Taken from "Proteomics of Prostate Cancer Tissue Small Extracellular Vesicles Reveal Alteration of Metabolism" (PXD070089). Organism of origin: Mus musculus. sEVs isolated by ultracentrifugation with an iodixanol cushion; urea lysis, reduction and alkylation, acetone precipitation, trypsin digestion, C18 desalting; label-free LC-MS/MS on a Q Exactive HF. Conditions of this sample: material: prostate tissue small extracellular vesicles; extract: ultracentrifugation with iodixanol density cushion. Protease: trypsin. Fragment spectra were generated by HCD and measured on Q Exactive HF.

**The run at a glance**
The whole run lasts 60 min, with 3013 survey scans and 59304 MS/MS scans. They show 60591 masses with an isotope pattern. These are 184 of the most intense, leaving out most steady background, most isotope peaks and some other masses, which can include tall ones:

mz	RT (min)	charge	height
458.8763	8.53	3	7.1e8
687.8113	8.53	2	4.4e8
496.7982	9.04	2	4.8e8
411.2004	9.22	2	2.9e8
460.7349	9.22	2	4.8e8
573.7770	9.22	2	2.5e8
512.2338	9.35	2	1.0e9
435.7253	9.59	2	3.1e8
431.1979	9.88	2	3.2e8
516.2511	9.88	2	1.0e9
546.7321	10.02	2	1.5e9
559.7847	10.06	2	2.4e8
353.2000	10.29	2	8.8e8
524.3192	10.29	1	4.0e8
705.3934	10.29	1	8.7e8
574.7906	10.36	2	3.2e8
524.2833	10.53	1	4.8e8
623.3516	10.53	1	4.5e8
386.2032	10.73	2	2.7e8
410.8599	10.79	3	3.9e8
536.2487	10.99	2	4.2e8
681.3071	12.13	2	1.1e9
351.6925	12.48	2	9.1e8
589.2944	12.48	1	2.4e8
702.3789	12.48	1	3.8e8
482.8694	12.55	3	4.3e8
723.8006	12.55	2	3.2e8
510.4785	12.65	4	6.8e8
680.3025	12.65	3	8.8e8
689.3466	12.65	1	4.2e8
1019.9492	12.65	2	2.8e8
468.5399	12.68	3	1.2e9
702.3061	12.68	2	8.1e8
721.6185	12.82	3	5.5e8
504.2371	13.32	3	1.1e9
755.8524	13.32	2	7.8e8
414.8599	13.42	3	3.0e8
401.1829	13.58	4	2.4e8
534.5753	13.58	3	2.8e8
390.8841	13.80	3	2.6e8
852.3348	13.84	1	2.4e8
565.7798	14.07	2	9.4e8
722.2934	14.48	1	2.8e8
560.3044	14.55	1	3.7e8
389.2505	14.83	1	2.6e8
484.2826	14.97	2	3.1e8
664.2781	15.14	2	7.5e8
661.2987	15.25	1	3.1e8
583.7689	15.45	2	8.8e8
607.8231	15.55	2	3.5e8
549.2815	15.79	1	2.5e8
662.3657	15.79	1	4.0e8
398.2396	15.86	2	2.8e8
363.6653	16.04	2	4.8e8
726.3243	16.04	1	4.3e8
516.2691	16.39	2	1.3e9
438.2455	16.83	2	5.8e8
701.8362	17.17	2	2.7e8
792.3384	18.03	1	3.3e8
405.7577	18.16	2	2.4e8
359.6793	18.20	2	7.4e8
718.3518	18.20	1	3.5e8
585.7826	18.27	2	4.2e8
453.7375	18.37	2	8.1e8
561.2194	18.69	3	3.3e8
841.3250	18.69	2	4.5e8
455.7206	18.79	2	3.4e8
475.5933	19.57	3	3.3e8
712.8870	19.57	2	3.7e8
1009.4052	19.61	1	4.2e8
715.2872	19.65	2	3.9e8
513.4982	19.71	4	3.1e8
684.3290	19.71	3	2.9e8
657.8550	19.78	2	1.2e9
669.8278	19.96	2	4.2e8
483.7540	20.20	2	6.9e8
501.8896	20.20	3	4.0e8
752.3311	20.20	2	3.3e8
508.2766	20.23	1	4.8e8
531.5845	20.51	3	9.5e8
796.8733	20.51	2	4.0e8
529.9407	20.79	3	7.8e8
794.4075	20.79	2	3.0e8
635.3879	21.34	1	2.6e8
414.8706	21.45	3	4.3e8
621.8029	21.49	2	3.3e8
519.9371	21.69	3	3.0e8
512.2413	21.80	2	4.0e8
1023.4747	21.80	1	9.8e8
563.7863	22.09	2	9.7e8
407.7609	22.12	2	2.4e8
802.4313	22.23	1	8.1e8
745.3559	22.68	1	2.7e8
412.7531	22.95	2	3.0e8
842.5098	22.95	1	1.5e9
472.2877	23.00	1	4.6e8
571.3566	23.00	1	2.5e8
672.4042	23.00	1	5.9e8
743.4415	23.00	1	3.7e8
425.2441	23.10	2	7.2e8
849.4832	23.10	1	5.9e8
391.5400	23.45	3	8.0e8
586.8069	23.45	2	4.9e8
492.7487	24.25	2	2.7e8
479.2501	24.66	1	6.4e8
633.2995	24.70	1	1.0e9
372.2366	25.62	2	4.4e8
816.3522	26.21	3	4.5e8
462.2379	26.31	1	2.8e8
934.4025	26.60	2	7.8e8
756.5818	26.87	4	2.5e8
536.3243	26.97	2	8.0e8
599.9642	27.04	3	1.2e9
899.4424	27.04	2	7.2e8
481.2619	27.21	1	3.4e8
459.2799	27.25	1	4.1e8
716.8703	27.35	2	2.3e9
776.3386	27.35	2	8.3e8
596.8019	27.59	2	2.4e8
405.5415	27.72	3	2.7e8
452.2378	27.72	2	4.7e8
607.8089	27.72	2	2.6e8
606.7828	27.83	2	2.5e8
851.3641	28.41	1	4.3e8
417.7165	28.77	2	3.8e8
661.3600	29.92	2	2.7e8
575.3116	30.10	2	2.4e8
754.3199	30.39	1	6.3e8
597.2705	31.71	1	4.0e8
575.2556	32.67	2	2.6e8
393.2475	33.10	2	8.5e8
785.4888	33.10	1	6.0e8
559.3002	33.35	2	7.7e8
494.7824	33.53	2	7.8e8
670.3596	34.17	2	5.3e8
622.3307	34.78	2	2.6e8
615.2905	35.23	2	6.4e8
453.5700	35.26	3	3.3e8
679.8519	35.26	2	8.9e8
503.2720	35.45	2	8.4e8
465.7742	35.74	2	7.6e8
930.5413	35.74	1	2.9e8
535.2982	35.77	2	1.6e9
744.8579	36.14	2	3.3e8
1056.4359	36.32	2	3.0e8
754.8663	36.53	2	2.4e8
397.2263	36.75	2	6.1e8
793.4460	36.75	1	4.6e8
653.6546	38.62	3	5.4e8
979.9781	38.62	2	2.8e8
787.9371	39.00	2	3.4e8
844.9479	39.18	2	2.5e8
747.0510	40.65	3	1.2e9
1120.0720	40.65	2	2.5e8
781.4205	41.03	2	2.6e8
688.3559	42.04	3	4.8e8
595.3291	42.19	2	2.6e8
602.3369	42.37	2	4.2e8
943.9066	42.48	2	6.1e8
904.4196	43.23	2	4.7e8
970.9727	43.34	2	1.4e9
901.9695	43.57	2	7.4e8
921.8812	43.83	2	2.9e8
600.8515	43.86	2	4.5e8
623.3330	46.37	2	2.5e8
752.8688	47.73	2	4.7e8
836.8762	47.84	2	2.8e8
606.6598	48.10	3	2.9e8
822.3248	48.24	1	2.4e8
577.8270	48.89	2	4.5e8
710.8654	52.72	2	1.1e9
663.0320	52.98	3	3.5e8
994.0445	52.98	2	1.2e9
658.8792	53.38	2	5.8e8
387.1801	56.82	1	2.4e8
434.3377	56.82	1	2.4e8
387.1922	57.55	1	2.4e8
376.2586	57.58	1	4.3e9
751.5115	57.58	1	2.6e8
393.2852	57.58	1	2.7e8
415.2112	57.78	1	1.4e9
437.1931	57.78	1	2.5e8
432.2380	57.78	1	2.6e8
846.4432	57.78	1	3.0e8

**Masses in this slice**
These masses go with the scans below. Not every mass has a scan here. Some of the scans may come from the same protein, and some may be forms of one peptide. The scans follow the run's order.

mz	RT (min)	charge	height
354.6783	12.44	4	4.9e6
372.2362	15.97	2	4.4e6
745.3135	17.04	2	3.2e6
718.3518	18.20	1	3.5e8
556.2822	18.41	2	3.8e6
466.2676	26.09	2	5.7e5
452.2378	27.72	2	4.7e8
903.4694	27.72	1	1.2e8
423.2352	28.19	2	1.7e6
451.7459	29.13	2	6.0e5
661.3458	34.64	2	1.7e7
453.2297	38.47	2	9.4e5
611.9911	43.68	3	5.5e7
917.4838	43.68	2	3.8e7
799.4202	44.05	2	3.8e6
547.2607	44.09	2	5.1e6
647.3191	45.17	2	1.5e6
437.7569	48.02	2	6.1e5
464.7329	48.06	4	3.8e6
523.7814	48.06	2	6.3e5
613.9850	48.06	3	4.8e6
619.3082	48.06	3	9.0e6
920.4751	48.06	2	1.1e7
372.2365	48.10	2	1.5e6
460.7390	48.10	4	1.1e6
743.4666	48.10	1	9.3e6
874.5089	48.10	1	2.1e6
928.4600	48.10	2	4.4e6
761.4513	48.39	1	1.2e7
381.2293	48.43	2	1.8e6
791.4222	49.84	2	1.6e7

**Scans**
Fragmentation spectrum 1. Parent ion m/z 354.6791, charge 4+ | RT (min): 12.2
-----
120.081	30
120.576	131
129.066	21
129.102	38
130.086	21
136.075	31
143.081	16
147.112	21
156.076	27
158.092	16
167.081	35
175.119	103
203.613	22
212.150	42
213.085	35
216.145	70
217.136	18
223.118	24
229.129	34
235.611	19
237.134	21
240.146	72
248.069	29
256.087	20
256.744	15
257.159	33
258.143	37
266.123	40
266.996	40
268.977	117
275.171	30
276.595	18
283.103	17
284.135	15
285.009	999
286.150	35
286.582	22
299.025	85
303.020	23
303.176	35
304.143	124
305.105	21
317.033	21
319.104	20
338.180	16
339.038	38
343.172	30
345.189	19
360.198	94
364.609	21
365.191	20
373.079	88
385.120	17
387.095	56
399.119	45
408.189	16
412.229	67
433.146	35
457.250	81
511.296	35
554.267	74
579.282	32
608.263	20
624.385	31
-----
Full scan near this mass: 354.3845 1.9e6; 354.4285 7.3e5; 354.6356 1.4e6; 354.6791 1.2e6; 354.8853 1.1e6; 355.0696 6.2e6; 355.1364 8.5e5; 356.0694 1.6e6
Interpretation: RM[Oxidation]PDGSMLVHQK at M+1
Reliability: 80%
Could also be: RMPDGSM[Oxidation]LVHQK at M+1, 5%
Localization is not certain.
Matched peaks (best match):
147.112: y1 +K
275.171: y2 +Q
412.229: y3 +H
511.296: y4 +V
624.385: y5 +L
304.143: b2 +RM[Oxidation]
129.102: y1-H2O
130.086: y1-NH3
257.159: y2-H2O
258.143: y2-NH3
240.146: b2-CH4SO

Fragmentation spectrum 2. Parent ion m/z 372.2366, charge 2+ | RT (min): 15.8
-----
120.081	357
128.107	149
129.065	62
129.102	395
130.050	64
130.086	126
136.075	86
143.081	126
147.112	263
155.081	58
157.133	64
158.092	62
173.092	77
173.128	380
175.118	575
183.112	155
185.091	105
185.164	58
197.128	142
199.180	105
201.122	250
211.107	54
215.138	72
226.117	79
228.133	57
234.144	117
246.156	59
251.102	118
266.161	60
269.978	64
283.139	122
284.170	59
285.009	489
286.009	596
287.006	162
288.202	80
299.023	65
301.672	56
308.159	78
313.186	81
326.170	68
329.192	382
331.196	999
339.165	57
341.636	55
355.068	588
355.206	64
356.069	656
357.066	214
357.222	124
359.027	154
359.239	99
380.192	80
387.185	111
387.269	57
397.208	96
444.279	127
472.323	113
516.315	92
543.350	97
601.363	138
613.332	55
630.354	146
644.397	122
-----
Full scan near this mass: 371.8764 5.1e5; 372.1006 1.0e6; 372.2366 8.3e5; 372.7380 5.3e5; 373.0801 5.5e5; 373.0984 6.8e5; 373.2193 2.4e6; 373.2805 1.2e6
Interpretation: VTVIPSK
Reliability: 99%
Could also be: none close
Matched peaks:
147.112: y1 +K
234.144: y2 +S
331.196: y3 +P
444.279: y4 +I
543.350: y5 +V
644.397: y6 +T
201.122: b2 +VT
129.102: y1-H2O
130.086: y1-NH3
313.186: y3-H2O
183.112: b2-H2O
173.128: a2

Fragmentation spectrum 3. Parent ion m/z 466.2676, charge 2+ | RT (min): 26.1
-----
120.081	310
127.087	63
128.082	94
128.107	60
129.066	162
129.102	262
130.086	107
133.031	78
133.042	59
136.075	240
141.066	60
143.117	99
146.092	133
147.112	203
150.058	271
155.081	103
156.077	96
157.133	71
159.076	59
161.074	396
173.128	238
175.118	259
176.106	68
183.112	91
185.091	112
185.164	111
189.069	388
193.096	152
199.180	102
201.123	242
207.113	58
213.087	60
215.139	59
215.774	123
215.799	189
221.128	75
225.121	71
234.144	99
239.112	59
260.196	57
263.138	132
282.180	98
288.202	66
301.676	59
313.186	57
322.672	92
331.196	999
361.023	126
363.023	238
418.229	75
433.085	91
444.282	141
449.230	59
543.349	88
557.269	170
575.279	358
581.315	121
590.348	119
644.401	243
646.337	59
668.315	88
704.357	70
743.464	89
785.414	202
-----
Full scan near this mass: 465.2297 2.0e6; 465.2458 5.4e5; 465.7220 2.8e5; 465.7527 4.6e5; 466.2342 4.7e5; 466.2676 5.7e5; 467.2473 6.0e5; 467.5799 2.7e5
Compared with scan 2, the neutral mass is about 188.06 Da heavier. Recurring here: that scan's y1, y2, y3, y4, y5 and y6.
Interpretation: GMVTVIPSK
Reliability: 99%
Could also be: none close
Matched peaks:
147.112: y1 +K
234.144: y2 +S
331.196: y3 +P
444.282: y4 +I
543.349: y5 +V
644.401: y6 +T
743.464: y7 +V
189.069: b2 +GM
785.414: b8
129.102: y1-H2O
130.086: y1-NH3
313.186: y3-H2O
161.074: a2

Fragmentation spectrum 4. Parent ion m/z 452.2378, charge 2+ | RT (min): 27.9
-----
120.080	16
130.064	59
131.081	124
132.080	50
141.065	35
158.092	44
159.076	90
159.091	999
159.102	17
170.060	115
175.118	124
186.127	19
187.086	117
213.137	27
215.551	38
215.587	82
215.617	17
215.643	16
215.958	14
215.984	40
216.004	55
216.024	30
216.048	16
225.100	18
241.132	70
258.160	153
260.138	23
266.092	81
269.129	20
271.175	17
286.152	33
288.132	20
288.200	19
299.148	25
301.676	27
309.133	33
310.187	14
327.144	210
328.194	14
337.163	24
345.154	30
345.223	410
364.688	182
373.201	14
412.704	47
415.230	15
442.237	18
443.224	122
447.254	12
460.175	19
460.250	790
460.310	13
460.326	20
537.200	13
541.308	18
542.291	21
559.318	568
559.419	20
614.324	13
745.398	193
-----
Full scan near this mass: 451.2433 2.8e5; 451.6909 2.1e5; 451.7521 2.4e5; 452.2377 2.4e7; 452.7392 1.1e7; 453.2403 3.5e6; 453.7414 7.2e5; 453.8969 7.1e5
Interpretation: GTWVN[Deamidated]GLR
Reliability: 99%
Could also be: none close
Matched peaks:
175.118: y1 +R
288.200: y2 +L
345.223: y3 +G
460.250: y4 +N[Deamidated]
559.318: y5 +V
745.398: y6 +W
373.201: y6++
159.076: b2 +GT
345.154: b3 +W
158.092: y1-NH3
271.175: y2-NH3
328.194: y3-NH3
442.237: y4-H2O
542.291: y5-NH3
364.688: y6-NH3++
141.065: b2-H2O
327.144: b3-H2O
131.081: a2
258.160: internal-WV-CO
260.138: internal-TW-CO
286.152: internal-WV
288.132: internal-TW
159.091: immonium W

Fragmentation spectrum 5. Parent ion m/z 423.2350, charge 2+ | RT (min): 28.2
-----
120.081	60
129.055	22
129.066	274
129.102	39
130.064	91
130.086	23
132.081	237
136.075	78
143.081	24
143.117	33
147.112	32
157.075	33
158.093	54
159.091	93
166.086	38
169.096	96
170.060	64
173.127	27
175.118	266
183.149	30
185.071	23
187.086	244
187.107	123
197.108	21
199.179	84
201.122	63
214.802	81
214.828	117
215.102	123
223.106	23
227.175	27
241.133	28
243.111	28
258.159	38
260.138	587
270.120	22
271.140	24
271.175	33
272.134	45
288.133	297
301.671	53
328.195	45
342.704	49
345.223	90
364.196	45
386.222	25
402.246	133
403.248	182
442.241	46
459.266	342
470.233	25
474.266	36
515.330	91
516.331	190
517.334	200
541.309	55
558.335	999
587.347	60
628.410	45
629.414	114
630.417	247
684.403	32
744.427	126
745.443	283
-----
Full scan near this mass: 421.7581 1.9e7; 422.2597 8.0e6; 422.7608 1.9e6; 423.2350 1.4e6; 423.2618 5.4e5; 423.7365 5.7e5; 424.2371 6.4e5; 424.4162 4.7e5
Interpretation: TWVNGLR
Reliability: 99%
Could also be: none close
Matched peaks:
175.118: y1 +R
345.223: y3 +GL
459.266: y4 +N
558.335: y5 +V
288.133: b2 +TW
158.093: y1-NH3
271.175: y2-NH3
328.195: y3-NH3
442.241: y4-NH3
541.309: y5-NH3
364.196: y6-NH3++
270.120: b2-H2O
260.138: a2
271.140: internal-VNG
159.091: immonium W

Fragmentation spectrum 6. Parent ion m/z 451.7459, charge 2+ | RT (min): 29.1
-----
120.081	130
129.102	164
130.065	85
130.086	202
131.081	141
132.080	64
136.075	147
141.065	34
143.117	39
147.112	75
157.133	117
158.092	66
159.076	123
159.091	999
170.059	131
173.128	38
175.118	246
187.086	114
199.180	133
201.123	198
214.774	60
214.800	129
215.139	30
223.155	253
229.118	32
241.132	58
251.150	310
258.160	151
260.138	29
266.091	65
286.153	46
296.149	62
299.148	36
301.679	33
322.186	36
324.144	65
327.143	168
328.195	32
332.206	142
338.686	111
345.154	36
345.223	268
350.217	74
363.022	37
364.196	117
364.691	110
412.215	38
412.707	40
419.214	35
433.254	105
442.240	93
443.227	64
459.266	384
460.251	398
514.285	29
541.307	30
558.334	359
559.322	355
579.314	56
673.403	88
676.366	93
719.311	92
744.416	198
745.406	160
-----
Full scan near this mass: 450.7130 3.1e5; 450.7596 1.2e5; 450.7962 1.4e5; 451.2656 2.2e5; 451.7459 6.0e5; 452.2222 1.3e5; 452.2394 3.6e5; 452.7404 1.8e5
Compared with scan 4, this peptide measures about 0.98 Da lighter. Recurring here: that scan's b2, b3, y1 and y3. Shifted by that mass: that scan's y4 to 459.266, y5 to 558.334, y6 to 744.416.
Interpretation: GTWVNGLR
Reliability: 99%
Could also be: none close
Matched peaks:
175.118: y1 +R
345.223: y3 +GL
459.266: y4 +N
558.334: y5 +V
744.416: y6 +W
159.076: b2 +GT
345.154: b3 +W
158.092: y1-NH3
328.195: y3-NH3
442.240: y4-NH3
541.307: y5-NH3
364.196: y6-NH3++
141.065: b2-H2O
327.143: b3-H2O
131.081: a2
443.227: p-NH3++
258.160: internal-WV-CO
286.153: internal-WV
159.091: immonium W

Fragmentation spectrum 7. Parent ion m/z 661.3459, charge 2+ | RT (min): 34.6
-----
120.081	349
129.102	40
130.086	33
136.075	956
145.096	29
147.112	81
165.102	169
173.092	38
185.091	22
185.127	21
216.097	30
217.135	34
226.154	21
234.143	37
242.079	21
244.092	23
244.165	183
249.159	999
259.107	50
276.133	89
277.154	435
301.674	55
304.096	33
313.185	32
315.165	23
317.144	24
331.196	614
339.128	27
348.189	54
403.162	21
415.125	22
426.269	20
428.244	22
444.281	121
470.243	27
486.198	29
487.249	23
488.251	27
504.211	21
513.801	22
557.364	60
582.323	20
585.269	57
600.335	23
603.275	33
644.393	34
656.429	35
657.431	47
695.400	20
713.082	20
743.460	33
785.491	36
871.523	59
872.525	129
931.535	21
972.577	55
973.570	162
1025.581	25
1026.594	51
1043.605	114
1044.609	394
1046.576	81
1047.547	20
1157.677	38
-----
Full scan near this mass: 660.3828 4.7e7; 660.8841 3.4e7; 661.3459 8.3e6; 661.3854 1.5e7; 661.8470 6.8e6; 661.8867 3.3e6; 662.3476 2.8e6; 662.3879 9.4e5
Against scan 3, the neutral mass is about 390.16 Da heavier. The peaks in common include that scan's y1, y2, y3, y4, y6 and y7.
Interpretation: FQDGMVTVIPSK
Reliability: 99%
Could also be: none close
Matched peaks:
147.112: y1 +K
234.143: y2 +S
331.196: y3 +P
444.281: y4 +I
644.393: y6 +TV
743.460: y7 +V
276.133: b2 +FQ
129.102: y1-H2O
130.086: y1-NH3
313.185: y3-H2O
426.269: y4-H2O
259.107: b2-NH3
304.096: internal-DGM
403.162: internal-DGMV
120.081: immonium F

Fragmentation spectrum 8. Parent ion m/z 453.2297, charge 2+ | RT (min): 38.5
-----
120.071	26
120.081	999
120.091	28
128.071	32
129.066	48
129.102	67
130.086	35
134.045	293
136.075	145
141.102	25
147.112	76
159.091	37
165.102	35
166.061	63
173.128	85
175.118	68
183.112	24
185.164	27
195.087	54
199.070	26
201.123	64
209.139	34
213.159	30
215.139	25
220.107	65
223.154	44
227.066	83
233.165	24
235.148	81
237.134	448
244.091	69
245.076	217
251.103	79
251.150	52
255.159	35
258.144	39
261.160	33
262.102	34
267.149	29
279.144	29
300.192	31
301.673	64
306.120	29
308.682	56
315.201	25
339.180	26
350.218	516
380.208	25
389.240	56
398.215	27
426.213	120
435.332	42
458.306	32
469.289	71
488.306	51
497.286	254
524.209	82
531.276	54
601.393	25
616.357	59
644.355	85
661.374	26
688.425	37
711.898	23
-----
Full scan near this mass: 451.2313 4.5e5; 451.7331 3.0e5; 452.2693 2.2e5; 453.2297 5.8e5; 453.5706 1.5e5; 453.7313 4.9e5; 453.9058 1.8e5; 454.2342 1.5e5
Interpretation: VHIFFQD
Reliability: 95%
Could also be: none close
Matched peaks:
134.045: y1 +D
262.102: y2 +Q
237.134: b2 +VH
350.218: b3 +I
497.286: b4 +F
644.355: b5 +F
244.091: y2-H2O
245.076: y2-NH3
209.139: a2
469.289: a4
616.357: a5
223.154: internal-HI-CO
233.165: internal-IF-CO
251.150: internal-HI
261.160: internal-IF
398.215: internal-HIF
120.081: immonium F

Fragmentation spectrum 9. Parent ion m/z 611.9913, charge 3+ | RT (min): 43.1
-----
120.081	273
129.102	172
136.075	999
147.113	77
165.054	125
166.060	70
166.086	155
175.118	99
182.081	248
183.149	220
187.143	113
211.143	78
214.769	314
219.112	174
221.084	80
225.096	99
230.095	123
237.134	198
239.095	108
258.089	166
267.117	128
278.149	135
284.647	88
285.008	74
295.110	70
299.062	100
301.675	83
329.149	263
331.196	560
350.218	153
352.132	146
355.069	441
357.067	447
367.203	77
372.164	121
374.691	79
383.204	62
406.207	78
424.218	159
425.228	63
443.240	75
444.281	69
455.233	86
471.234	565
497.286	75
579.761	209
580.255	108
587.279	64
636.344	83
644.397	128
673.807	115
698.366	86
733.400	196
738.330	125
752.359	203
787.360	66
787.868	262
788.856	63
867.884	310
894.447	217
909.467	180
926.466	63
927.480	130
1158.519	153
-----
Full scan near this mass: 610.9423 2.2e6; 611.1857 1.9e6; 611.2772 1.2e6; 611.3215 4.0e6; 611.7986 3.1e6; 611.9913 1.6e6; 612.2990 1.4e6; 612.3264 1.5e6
Relative to scan 7, the neutral mass is about 512.27 Da heavier. Shared peaks include scan 7's y1, y3, y4 and y6.
Interpretation: VHIFFQDGM[Oxidation]VTVIPSK
Reliability: 90%
Could also be: none close
Matched peaks:
147.113: y1 +K
331.196: y3 +PS
444.281: y4 +I
644.397: y6 +TV
237.134: b2 +VH
350.218: b3 +I
497.286: b4 +F
129.102: y1-H2O
120.081: immonium F

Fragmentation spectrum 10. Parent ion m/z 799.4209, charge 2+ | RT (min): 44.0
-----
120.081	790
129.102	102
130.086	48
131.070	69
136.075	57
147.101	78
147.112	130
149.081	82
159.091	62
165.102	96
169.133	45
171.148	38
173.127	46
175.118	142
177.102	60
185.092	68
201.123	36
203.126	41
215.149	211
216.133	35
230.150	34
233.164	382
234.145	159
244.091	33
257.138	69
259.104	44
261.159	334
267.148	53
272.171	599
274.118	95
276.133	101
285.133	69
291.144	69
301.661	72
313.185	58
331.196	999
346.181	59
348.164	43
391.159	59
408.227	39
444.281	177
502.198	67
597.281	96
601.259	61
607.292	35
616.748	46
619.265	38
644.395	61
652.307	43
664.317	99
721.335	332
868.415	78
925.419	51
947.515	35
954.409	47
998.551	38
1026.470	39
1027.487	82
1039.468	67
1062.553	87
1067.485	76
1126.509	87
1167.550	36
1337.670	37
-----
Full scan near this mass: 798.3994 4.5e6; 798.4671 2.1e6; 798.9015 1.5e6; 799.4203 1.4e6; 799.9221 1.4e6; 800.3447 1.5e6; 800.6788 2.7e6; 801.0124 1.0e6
Against scan 9, this peptide measures about 236.12 Da lighter. The peaks in common include that scan's y1, y3, y4 and y6. Moved by the same mass: that scan's b4 to 261.159 (b2 here).
Interpretation: IFFQDGM[Oxidation]VTVIPSK
Reliability: 99%
Could also be: none close
Matched peaks:
147.112: y1 +K
234.145: y2 +S
331.196: y3 +P
444.281: y4 +I
644.395: y6 +TV
947.515: y9 +GM[Oxidation]V
1062.553: y10 +D
1337.670: y12 +FQ
261.159: b2 +IF
408.227: b3 +F
129.102: y1-H2O
130.086: y1-NH3
216.133: y2-H2O
313.185: y3-H2O
998.551: y10-CH4SO
233.164: a2
173.127: internal-VT-CO
185.092: internal-PS
201.123: internal-VT
244.091: internal-QD
276.133: internal-FQ
391.159: internal-FQD
120.081: immonium F

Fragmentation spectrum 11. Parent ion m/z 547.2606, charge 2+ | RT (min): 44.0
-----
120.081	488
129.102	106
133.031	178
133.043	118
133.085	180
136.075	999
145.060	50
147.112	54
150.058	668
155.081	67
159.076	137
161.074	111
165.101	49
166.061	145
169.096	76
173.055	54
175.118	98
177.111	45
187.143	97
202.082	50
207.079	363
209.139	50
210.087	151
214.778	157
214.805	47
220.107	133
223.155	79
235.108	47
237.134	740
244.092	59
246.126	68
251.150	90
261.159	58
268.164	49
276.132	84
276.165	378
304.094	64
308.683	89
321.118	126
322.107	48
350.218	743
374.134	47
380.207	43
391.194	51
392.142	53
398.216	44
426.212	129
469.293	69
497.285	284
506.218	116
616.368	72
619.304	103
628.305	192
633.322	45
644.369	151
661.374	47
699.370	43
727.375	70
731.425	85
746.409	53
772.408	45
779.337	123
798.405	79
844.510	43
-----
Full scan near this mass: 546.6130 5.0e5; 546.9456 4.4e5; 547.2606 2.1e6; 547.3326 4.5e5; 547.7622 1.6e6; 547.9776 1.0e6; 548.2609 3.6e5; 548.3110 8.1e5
Relative to scan 8, the neutral mass is about 188.06 Da heavier. Recurring here: that scan's b2, b3 and b4. Moved by the same mass: that scan's y1 to 322.107 (y3 here).
Interpretation: VHIFFQDGM
Reliability: 99%
Could also be: none close
Matched peaks:
150.058: y1 +M
207.079: y2 +G
322.107: y3 +D
237.134: b2 +VH
350.218: b3 +I
497.285: b4 +F
772.408: b6 +FQ
304.094: y3-H2O
209.139: a2
469.293: a4
398.216: internal-HIF
120.081: immonium F

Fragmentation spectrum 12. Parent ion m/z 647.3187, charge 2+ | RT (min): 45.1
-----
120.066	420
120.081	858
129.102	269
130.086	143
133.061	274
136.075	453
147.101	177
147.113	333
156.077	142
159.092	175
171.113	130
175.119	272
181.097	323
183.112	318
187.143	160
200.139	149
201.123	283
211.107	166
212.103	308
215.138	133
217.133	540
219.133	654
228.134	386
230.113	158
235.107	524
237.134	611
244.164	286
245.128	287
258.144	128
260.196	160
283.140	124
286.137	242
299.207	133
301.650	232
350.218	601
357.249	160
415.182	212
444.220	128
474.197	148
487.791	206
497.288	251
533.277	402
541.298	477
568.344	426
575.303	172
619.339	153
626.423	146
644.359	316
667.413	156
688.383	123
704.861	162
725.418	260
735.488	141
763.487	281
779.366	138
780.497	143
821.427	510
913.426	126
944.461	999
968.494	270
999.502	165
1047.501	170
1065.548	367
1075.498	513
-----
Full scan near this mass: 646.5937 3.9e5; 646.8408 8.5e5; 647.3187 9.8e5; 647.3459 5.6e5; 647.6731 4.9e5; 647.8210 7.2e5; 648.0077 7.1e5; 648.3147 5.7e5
Relative to scan 11, the neutral mass is about 200.12 Da heavier. Recurring here: that scan's b2, b3 and b4.
Interpretation: VHIFFQDGMVT
Reliability: 99%
Could also be: none close
Matched peaks:
120.066: y1 +T
219.133: y2 +V
237.134: b2 +VH
350.218: b3 +I
497.288: b4 +F
644.359: b5 +F
444.220: b7++ +QD
944.461: b8 +G
1075.498: b9 +M
201.123: y2-H2O
1047.501: a9
120.081: immonium F

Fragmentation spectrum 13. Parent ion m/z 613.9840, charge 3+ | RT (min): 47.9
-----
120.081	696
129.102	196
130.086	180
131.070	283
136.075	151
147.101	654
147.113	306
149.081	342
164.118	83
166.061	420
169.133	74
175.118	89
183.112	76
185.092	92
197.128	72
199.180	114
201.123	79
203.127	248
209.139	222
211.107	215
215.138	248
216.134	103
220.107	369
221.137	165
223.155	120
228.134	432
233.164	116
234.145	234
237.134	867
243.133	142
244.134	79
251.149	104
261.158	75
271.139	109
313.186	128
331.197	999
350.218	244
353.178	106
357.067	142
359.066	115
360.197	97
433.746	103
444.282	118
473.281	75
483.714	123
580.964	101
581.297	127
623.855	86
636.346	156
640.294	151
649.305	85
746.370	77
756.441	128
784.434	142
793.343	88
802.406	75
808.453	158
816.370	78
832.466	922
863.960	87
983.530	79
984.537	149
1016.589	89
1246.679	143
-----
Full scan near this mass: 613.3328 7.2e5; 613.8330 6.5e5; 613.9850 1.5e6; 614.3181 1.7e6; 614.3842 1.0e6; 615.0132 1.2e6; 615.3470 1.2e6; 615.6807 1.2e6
Interpretation: VHIFFQDGMVTVIPSK and a sodium ion in place of a proton (+21.982 Da), position not fixed by the fragments
Reliability: 40%
Could also be: none close
Matched peaks:
147.113: y1 +K
234.145: y2 +S
331.197: y3 +P
444.282: y4 +I
802.406: y14++
580.964: y15+++ +H
237.134: b2 +VH
350.218: b3 +I
649.305: b11++
129.102: y1-H2O
130.086: y1-NH3
216.134: y2-H2O
313.186: y3-H2O
640.294: b11-H2O++
746.370: b13-H2O++
209.139: a2
120.081: immonium F
581.297: y15+++ M+1

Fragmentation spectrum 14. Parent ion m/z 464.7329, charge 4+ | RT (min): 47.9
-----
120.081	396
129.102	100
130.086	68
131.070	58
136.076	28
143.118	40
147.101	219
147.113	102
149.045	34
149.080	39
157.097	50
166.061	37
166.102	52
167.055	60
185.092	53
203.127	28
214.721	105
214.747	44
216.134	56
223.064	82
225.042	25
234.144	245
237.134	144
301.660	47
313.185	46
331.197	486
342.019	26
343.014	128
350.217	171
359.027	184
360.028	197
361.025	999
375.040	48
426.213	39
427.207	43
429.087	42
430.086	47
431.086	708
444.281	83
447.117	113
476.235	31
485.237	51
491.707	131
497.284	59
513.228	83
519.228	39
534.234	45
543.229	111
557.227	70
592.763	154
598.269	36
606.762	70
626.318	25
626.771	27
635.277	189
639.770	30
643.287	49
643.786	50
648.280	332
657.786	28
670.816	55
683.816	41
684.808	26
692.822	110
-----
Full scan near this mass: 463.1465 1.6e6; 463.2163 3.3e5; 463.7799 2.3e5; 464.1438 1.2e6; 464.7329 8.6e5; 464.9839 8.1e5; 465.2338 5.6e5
Relative to scan 9, the neutral mass is about 21.95 Da heavier. Shared peaks include scan 9's b2, b3, b4, y1, y3 and y4.
Interpretation: VHIFFQDGMVTVIPSK and a calcium ion in place of two protons (+37.947 Da), position not fixed by the fragments
Reliability: 90%
Could also be: none close
Matched peaks:
147.113: y1 +K
234.144: y2 +S
331.197: y3 +P
166.102: y3++
444.281: y4 +I
237.134: b2 +VH
350.217: b3 +I
497.284: b4 +F
491.707: b8++
557.227: b9++ +M
606.762: b10++ +V
129.102: y1-H2O
130.086: y1-NH3
216.134: y2-H2O
313.185: y3-H2O
157.097: y3-H2O++
598.269: y11-NH3++
648.280: b11-H2O++
120.081: immonium F

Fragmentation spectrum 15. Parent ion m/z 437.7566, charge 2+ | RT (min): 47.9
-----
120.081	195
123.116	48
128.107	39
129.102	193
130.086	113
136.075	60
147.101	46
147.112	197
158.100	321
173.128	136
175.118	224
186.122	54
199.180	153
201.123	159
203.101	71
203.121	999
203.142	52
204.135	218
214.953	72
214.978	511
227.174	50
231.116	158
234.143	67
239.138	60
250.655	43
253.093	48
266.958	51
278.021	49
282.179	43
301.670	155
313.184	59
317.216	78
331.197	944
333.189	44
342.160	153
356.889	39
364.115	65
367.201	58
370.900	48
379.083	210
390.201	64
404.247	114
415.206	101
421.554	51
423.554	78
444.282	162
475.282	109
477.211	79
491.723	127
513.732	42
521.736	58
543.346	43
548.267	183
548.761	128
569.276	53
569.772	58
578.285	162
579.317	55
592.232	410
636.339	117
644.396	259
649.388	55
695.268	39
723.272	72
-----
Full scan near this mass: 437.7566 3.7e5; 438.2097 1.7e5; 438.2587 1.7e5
Relative to scan 3, this peptide measures about 57.02 Da lighter. The peaks in common include that scan's y1, y2, y3, y4, y5 and y6.
Interpretation: MVTVIPSK
Reliability: 99%
Could also be: none close
Matched peaks:
147.112: y1 +K
234.143: y2 +S
331.197: y3 +P
444.282: y4 +I
543.346: y5 +V
644.396: y6 +T
231.116: b2 +MV
129.102: y1-H2O
130.086: y1-NH3
313.184: y3-H2O
203.121: a2

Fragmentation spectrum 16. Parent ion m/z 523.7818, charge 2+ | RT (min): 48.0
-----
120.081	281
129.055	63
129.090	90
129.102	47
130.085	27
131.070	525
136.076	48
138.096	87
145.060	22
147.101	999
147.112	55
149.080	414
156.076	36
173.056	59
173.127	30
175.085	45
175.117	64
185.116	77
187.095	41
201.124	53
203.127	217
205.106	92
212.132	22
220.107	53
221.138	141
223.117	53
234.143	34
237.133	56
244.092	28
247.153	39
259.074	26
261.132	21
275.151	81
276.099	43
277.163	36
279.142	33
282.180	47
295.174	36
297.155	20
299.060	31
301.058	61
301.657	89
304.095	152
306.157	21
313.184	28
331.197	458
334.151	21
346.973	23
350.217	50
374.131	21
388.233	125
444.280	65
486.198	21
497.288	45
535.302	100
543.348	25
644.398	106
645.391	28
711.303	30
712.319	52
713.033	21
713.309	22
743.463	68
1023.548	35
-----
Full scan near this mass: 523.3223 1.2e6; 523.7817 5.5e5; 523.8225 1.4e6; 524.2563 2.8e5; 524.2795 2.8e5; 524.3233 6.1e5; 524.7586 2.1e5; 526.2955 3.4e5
Against scan 3, this peptide measures about 115.03 Da heavier. Recurring here: that scan's y1, y2, y3, y4, y5, y6 and y7. Moved by the same mass: that scan's b2 to 304.095 (b3 here).
Interpretation: DGMVTVIPSK
Reliability: 99%
Could also be: none close
Matched peaks:
147.112: y1 +K
234.143: y2 +S
331.197: y3 +P
444.280: y4 +I
543.348: y5 +V
644.398: y6 +T
743.463: y7 +V
173.056: b2 +DG
304.095: b3 +M
129.102: y1-H2O
130.085: y1-NH3
313.184: y3-H2O
486.198: b5-H2O
145.060: a2
276.099: a3

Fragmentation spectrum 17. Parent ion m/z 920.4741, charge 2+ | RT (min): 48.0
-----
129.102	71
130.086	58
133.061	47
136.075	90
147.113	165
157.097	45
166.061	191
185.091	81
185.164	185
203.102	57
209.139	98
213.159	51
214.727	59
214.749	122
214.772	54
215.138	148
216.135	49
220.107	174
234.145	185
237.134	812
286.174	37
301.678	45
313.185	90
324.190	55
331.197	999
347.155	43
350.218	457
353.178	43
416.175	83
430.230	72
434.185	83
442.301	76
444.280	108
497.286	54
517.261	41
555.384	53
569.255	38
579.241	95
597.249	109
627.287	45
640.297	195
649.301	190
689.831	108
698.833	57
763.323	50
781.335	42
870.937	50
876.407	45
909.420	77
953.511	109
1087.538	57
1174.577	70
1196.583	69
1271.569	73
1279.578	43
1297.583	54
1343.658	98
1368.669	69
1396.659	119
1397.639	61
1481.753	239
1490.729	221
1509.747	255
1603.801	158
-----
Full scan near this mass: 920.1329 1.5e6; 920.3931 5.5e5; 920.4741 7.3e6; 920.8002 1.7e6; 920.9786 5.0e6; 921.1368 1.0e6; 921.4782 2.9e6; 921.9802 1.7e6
Against scan 9, the neutral mass is about 5.98 Da heavier. Shared peaks include scan 9's b2, b3, b4, y1, y3 and y4.
Interpretation: VHIFFQDGMVTVIPSK plus a sodium ion in place of a proton (+21.982 Da), site not determined
Reliability: 90%
Could also be: none close
Matched peaks:
147.113: y1 +K
234.145: y2 +S
331.197: y3 +P
444.280: y4 +I
1196.583: y11
1343.658: y12 +F
1490.729: y13 +F
1603.801: y14 +I
870.937: y15++ +H
237.134: b2 +VH
350.218: b3 +I
497.286: b4 +F
909.420: b7 +FQD[Cation:Na]
1297.583: b11
649.301: b11++
1396.659: b12 +V
698.833: b12++
1509.747: b13 +I
129.102: y1-H2O
130.086: y1-NH3
216.135: y2-H2O
313.185: y3-H2O
1279.578: b11-H2O
640.297: b11-H2O++
689.831: b12-H2O++
209.139: a2
1368.669: a12
1481.753: a13
157.097: internal-PS-CO
185.091: internal-PS
185.164: internal-VI-CO
213.159: internal-VI

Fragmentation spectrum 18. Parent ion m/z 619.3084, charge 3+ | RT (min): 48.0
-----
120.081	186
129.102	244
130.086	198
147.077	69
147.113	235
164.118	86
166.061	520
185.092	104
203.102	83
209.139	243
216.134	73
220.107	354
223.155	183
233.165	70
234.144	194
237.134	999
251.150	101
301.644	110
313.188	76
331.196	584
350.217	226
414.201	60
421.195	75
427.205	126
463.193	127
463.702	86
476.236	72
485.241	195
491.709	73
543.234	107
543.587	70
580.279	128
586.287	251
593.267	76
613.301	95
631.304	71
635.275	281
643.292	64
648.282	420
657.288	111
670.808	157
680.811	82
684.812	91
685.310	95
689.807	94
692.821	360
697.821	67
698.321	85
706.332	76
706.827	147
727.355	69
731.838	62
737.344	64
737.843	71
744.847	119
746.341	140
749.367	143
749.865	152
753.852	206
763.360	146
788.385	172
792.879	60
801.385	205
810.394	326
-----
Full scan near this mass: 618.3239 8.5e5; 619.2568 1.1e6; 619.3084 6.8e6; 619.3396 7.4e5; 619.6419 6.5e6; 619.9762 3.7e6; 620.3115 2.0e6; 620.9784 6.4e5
Same neutral mass as scan 14, in a different charge state and at about the same time. Shared peaks include that scan's b2, b3, b8++, y1, y2 and y3.
Interpretation: VHIFFQDGMVTVIPSK with a calcium ion in place of two protons (+37.947 Da); the site is not settled
Reliability: 90%
Could also be: none close
Matched peaks:
147.113: y1 +K
234.144: y2 +S
331.196: y3 +P
753.852: y13++
810.394: y14++ +I
586.287: y15+++ +H
237.134: b2 +VH
350.217: b3 +I
463.193: b7++
491.709: b8++ +G
657.288: b11++ +MVT
706.827: b12++ +V
763.360: b13++ +I
129.102: y1-H2O
130.086: y1-NH3
216.134: y2-H2O
313.188: y3-H2O
744.847: y13-H2O++
801.385: y14-H2O++
648.282: b11-H2O++
697.821: b12-H2O++
209.139: a2
613.301: p-H2O+++
185.092: internal-PS
223.155: internal-HI-CO
251.150: internal-HI
120.081: immonium F
698.321: b12-H2O++ M+1

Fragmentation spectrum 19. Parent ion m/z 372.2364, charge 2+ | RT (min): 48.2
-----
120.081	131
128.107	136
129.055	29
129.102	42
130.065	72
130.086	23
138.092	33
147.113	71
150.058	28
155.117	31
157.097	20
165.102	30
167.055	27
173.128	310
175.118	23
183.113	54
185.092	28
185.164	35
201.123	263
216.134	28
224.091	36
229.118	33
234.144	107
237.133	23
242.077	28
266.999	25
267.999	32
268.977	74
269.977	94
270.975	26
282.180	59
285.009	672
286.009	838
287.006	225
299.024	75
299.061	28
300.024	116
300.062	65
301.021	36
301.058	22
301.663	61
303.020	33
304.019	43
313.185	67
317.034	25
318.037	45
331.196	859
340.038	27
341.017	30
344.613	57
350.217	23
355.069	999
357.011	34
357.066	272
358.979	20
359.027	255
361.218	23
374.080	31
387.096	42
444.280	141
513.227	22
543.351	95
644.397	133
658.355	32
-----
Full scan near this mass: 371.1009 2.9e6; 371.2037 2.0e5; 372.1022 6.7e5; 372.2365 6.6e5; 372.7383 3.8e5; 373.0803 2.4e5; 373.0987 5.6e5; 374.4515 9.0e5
The same precursor as scan 2, but 32 min later. The peaks in common include that scan's b2, y1, y2, y3, y4, y5 and y6.
Interpretation: VTVIPSK
Reliability: 99%
Could also be: none close
Matched peaks:
147.113: y1 +K
234.144: y2 +S
331.196: y3 +P
444.280: y4 +I
543.351: y5 +V
644.397: y6 +T
201.123: b2 +VT
129.102: y1-H2O
130.086: y1-NH3
216.134: y2-H2O
313.185: y3-H2O
183.113: b2-H2O
282.180: b3-H2O
173.128: a2

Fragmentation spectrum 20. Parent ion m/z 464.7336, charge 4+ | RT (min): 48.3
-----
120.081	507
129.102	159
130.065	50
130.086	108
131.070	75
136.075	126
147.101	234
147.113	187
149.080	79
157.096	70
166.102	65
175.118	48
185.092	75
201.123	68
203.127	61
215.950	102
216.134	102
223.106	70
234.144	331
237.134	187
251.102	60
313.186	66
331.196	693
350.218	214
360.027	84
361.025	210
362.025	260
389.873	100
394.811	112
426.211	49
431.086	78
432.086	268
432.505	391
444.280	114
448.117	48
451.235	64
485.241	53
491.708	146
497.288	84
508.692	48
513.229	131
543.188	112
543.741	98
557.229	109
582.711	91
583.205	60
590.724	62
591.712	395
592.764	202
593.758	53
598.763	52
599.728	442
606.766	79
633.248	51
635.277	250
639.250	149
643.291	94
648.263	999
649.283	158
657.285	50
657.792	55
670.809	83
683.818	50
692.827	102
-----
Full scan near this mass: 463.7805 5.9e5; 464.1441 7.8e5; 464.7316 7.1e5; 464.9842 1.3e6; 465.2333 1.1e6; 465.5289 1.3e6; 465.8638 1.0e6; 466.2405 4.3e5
Same neutral mass as scan 18, in a different charge state and at about the same time. The peaks in common include that scan's b2, b3, b8++, b11++, y1, y2 and y3.
Interpretation: VHIFFQDGMVTVIPSK + a calcium ion in place of two protons (+37.947 Da) (site open)
Reliability: 90%
Could also be: none close
Matched peaks:
147.113: y1 +K
234.144: y2 +S
331.196: y3 +P
166.102: y3++
444.280: y4 +I
237.134: b2 +VH
350.218: b3 +I
497.288: b4 +F
491.708: b8++
557.229: b9++ +M
606.766: b10++ +V
657.285: b11++ +T
129.102: y1-H2O
130.086: y1-NH3
216.134: y2-H2O
313.186: y3-H2O
157.096: y3-H2O++
120.081: immonium F
657.792: b11++ M+1

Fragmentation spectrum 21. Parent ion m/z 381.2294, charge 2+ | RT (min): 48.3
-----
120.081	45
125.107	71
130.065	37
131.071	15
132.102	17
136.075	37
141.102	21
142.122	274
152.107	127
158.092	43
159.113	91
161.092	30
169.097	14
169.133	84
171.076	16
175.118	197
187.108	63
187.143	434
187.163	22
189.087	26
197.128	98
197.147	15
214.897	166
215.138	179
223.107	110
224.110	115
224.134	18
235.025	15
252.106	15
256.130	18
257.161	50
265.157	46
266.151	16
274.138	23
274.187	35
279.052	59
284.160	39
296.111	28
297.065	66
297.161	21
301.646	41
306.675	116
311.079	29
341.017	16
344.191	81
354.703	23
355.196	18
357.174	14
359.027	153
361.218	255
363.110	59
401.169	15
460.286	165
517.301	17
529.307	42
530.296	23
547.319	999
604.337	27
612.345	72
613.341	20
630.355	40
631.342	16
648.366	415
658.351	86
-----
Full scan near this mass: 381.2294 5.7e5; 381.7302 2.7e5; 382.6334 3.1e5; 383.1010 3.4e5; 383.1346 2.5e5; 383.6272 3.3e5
Interpretation: LTSVSVR
Reliability: 99%
Could also be: none close
Matched peaks:
175.118: y1 +R
274.187: y2 +V
361.218: y3 +S
460.286: y4 +V
547.319: y5 +S
648.366: y6 +T
215.138: b2 +LT
158.092: y1-NH3
257.161: y2-NH3
344.191: y3-NH3
529.307: y5-H2O
530.296: y5-NH3
265.157: y5-H2O++
630.355: y6-H2O
631.342: y6-NH3
197.128: b2-H2O
284.160: b3-H2O
187.143: a2
159.113: internal-SV-CO
161.092: internal-TS-CO
169.097: internal-SV-H2O
171.076: internal-TS-H2O
187.108: internal-SV
189.087: internal-TS
256.130: internal-SVS-H2O
274.138: internal-SVS

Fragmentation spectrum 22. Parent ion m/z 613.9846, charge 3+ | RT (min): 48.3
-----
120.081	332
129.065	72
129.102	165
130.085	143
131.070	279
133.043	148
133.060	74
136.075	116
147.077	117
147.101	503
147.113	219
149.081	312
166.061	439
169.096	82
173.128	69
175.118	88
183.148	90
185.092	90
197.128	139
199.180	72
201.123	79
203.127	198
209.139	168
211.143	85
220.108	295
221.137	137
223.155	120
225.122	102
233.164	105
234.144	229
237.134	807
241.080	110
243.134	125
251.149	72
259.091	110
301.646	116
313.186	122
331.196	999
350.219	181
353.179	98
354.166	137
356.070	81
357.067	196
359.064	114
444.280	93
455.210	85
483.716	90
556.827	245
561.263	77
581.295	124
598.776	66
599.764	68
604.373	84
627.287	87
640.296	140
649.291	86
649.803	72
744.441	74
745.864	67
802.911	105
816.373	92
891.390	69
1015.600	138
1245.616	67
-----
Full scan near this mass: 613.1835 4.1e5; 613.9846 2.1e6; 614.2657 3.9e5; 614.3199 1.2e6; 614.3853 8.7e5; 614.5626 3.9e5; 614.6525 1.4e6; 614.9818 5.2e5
The same neutral mass as scan 17, at another charge and at about the same time. Shared peaks include scan 17's b2, b3, y1, y2, y3 and y4.
Interpretation: VHIFFQDGMVTVIPSK with a sodium ion in place of a proton (+21.982 Da) (unlocalised)
Reliability: 90%
Could also be: none close
Matched peaks:
147.113: y1 +K
234.144: y2 +S
331.196: y3 +P
444.280: y4 +I
745.864: y13++
237.134: b2 +VH
350.219: b3 +I
455.210: b7++
483.716: b8++ +G
598.776: b10++ +MV
129.102: y1-H2O
130.085: y1-NH3
313.186: y3-H2O
640.296: b11-H2O++
209.139: a2
120.081: immonium F

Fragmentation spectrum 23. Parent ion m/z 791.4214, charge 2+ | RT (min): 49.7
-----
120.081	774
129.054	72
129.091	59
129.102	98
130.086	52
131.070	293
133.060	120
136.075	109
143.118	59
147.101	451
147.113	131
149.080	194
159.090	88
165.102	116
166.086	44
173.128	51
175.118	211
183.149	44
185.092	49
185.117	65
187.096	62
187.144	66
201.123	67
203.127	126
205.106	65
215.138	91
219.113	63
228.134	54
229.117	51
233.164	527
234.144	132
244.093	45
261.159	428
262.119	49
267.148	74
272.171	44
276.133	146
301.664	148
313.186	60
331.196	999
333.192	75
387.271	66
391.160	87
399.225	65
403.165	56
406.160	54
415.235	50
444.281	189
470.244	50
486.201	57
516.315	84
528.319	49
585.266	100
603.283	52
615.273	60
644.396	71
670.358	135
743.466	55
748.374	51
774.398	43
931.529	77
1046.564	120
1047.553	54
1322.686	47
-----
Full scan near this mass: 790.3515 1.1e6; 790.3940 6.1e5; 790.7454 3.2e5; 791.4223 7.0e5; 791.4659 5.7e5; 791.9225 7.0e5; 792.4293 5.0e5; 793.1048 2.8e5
Compared with scan 10, this peptide measures about 16.00 Da lighter. The peaks in common include scan 10's b2, y1, y2, y3, y4 and y6. Shifted by that mass: that scan's y9 to 931.529.
Interpretation: IFFQDGMVTVIPSK
Reliability: 99%
Could also be: none close
Matched peaks:
147.113: y1 +K
234.144: y2 +S
331.196: y3 +P
444.281: y4 +I
644.396: y6 +TV
743.466: y7 +V
931.529: y9 +GM
261.159: b2 +IF
129.102: y1-H2O
130.086: y1-NH3
313.186: y3-H2O
233.164: a2
173.128: internal-VT-CO
185.092: internal-PS
201.123: internal-VT
244.093: internal-QD
276.133: internal-FQ
391.160: internal-FQD
403.165: internal-DGMV
120.081: immonium F

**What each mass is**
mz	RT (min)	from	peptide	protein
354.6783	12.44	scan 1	RM[Oxidation]PDGSMLVHQK at M+1 (site uncertain)	Fcgbpl1
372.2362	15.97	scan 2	VTVIPSK	Fcgbpl1
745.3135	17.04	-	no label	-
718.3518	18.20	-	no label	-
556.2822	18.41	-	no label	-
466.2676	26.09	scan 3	GMVTVIPSK	Fcgbpl1
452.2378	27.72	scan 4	GTWVN[Deamidated]GLR	Fcgbpl1
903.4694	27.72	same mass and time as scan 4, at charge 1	GTWVN[Deamidated]GLR	Fcgbpl1
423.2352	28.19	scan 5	TWVNGLR	Fcgbpl1
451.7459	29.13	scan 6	GTWVNGLR	Fcgbpl1
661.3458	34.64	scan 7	FQDGMVTVIPSK	Fcgbpl1
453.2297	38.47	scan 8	VHIFFQD	Fcgbpl1
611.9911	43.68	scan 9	VHIFFQDGM[Oxidation]VTVIPSK	Fcgbpl1
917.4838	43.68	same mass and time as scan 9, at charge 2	VHIFFQDGM[Oxidation]VTVIPSK	Fcgbpl1
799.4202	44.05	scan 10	IFFQDGM[Oxidation]VTVIPSK	Fcgbpl1
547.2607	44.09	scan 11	VHIFFQDGM	Fcgbpl1
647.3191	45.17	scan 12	VHIFFQDGMVT	Fcgbpl1
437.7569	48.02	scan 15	MVTVIPSK	Fcgbpl1
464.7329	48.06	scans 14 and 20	VHIFFQDGMVTVIPSK with a calcium ion in place of two protons (+37.947 Da) (unlocalised)	Fcgbpl1
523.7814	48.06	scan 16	DGMVTVIPSK	Fcgbpl1
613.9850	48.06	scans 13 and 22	VHIFFQDGMVTVIPSK and a sodium ion in place of a proton (+21.982 Da), position not fixed by the fragments	Fcgbpl1
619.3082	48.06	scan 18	VHIFFQDGMVTVIPSK plus a calcium ion in place of two protons (+37.947 Da), site not determined	Fcgbpl1
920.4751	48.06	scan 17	VHIFFQDGMVTVIPSK and a sodium ion in place of a proton (+21.982 Da), position not fixed by the fragments	Fcgbpl1
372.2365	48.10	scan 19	VTVIPSK	Fcgbpl1
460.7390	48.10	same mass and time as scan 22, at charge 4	VHIFFQDGMVTVIPSK, carrying a sodium ion in place of a proton (+21.982 Da) at an undetermined site	Fcgbpl1
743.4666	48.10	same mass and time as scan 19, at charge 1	VTVIPSK	Fcgbpl1
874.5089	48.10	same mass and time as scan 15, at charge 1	MVTVIPSK	Fcgbpl1
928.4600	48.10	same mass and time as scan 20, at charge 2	VHIFFQDGMVTVIPSK with a calcium ion in place of two protons (+37.947 Da); the site is not settled	Fcgbpl1
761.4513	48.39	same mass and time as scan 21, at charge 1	LTSVSVR	Fcgbpl1
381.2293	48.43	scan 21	LTSVSVR	Fcgbpl1
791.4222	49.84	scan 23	IFFQDGMVTVIPSK	Fcgbpl1

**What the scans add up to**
- Scans 1, 2, 3, 4, 5, 6, 7, 8, 9, 10, 11, 12, 14, 15, 16, 17, 18, 19, 20, 21, 22 and 23: 14 peptides of Mucin-2 (Fcgbpl1, E9PVG8). These scans cover residues 2470-2493 and 2501-2519 of its 2581 residues. Scan 13 may belong here too.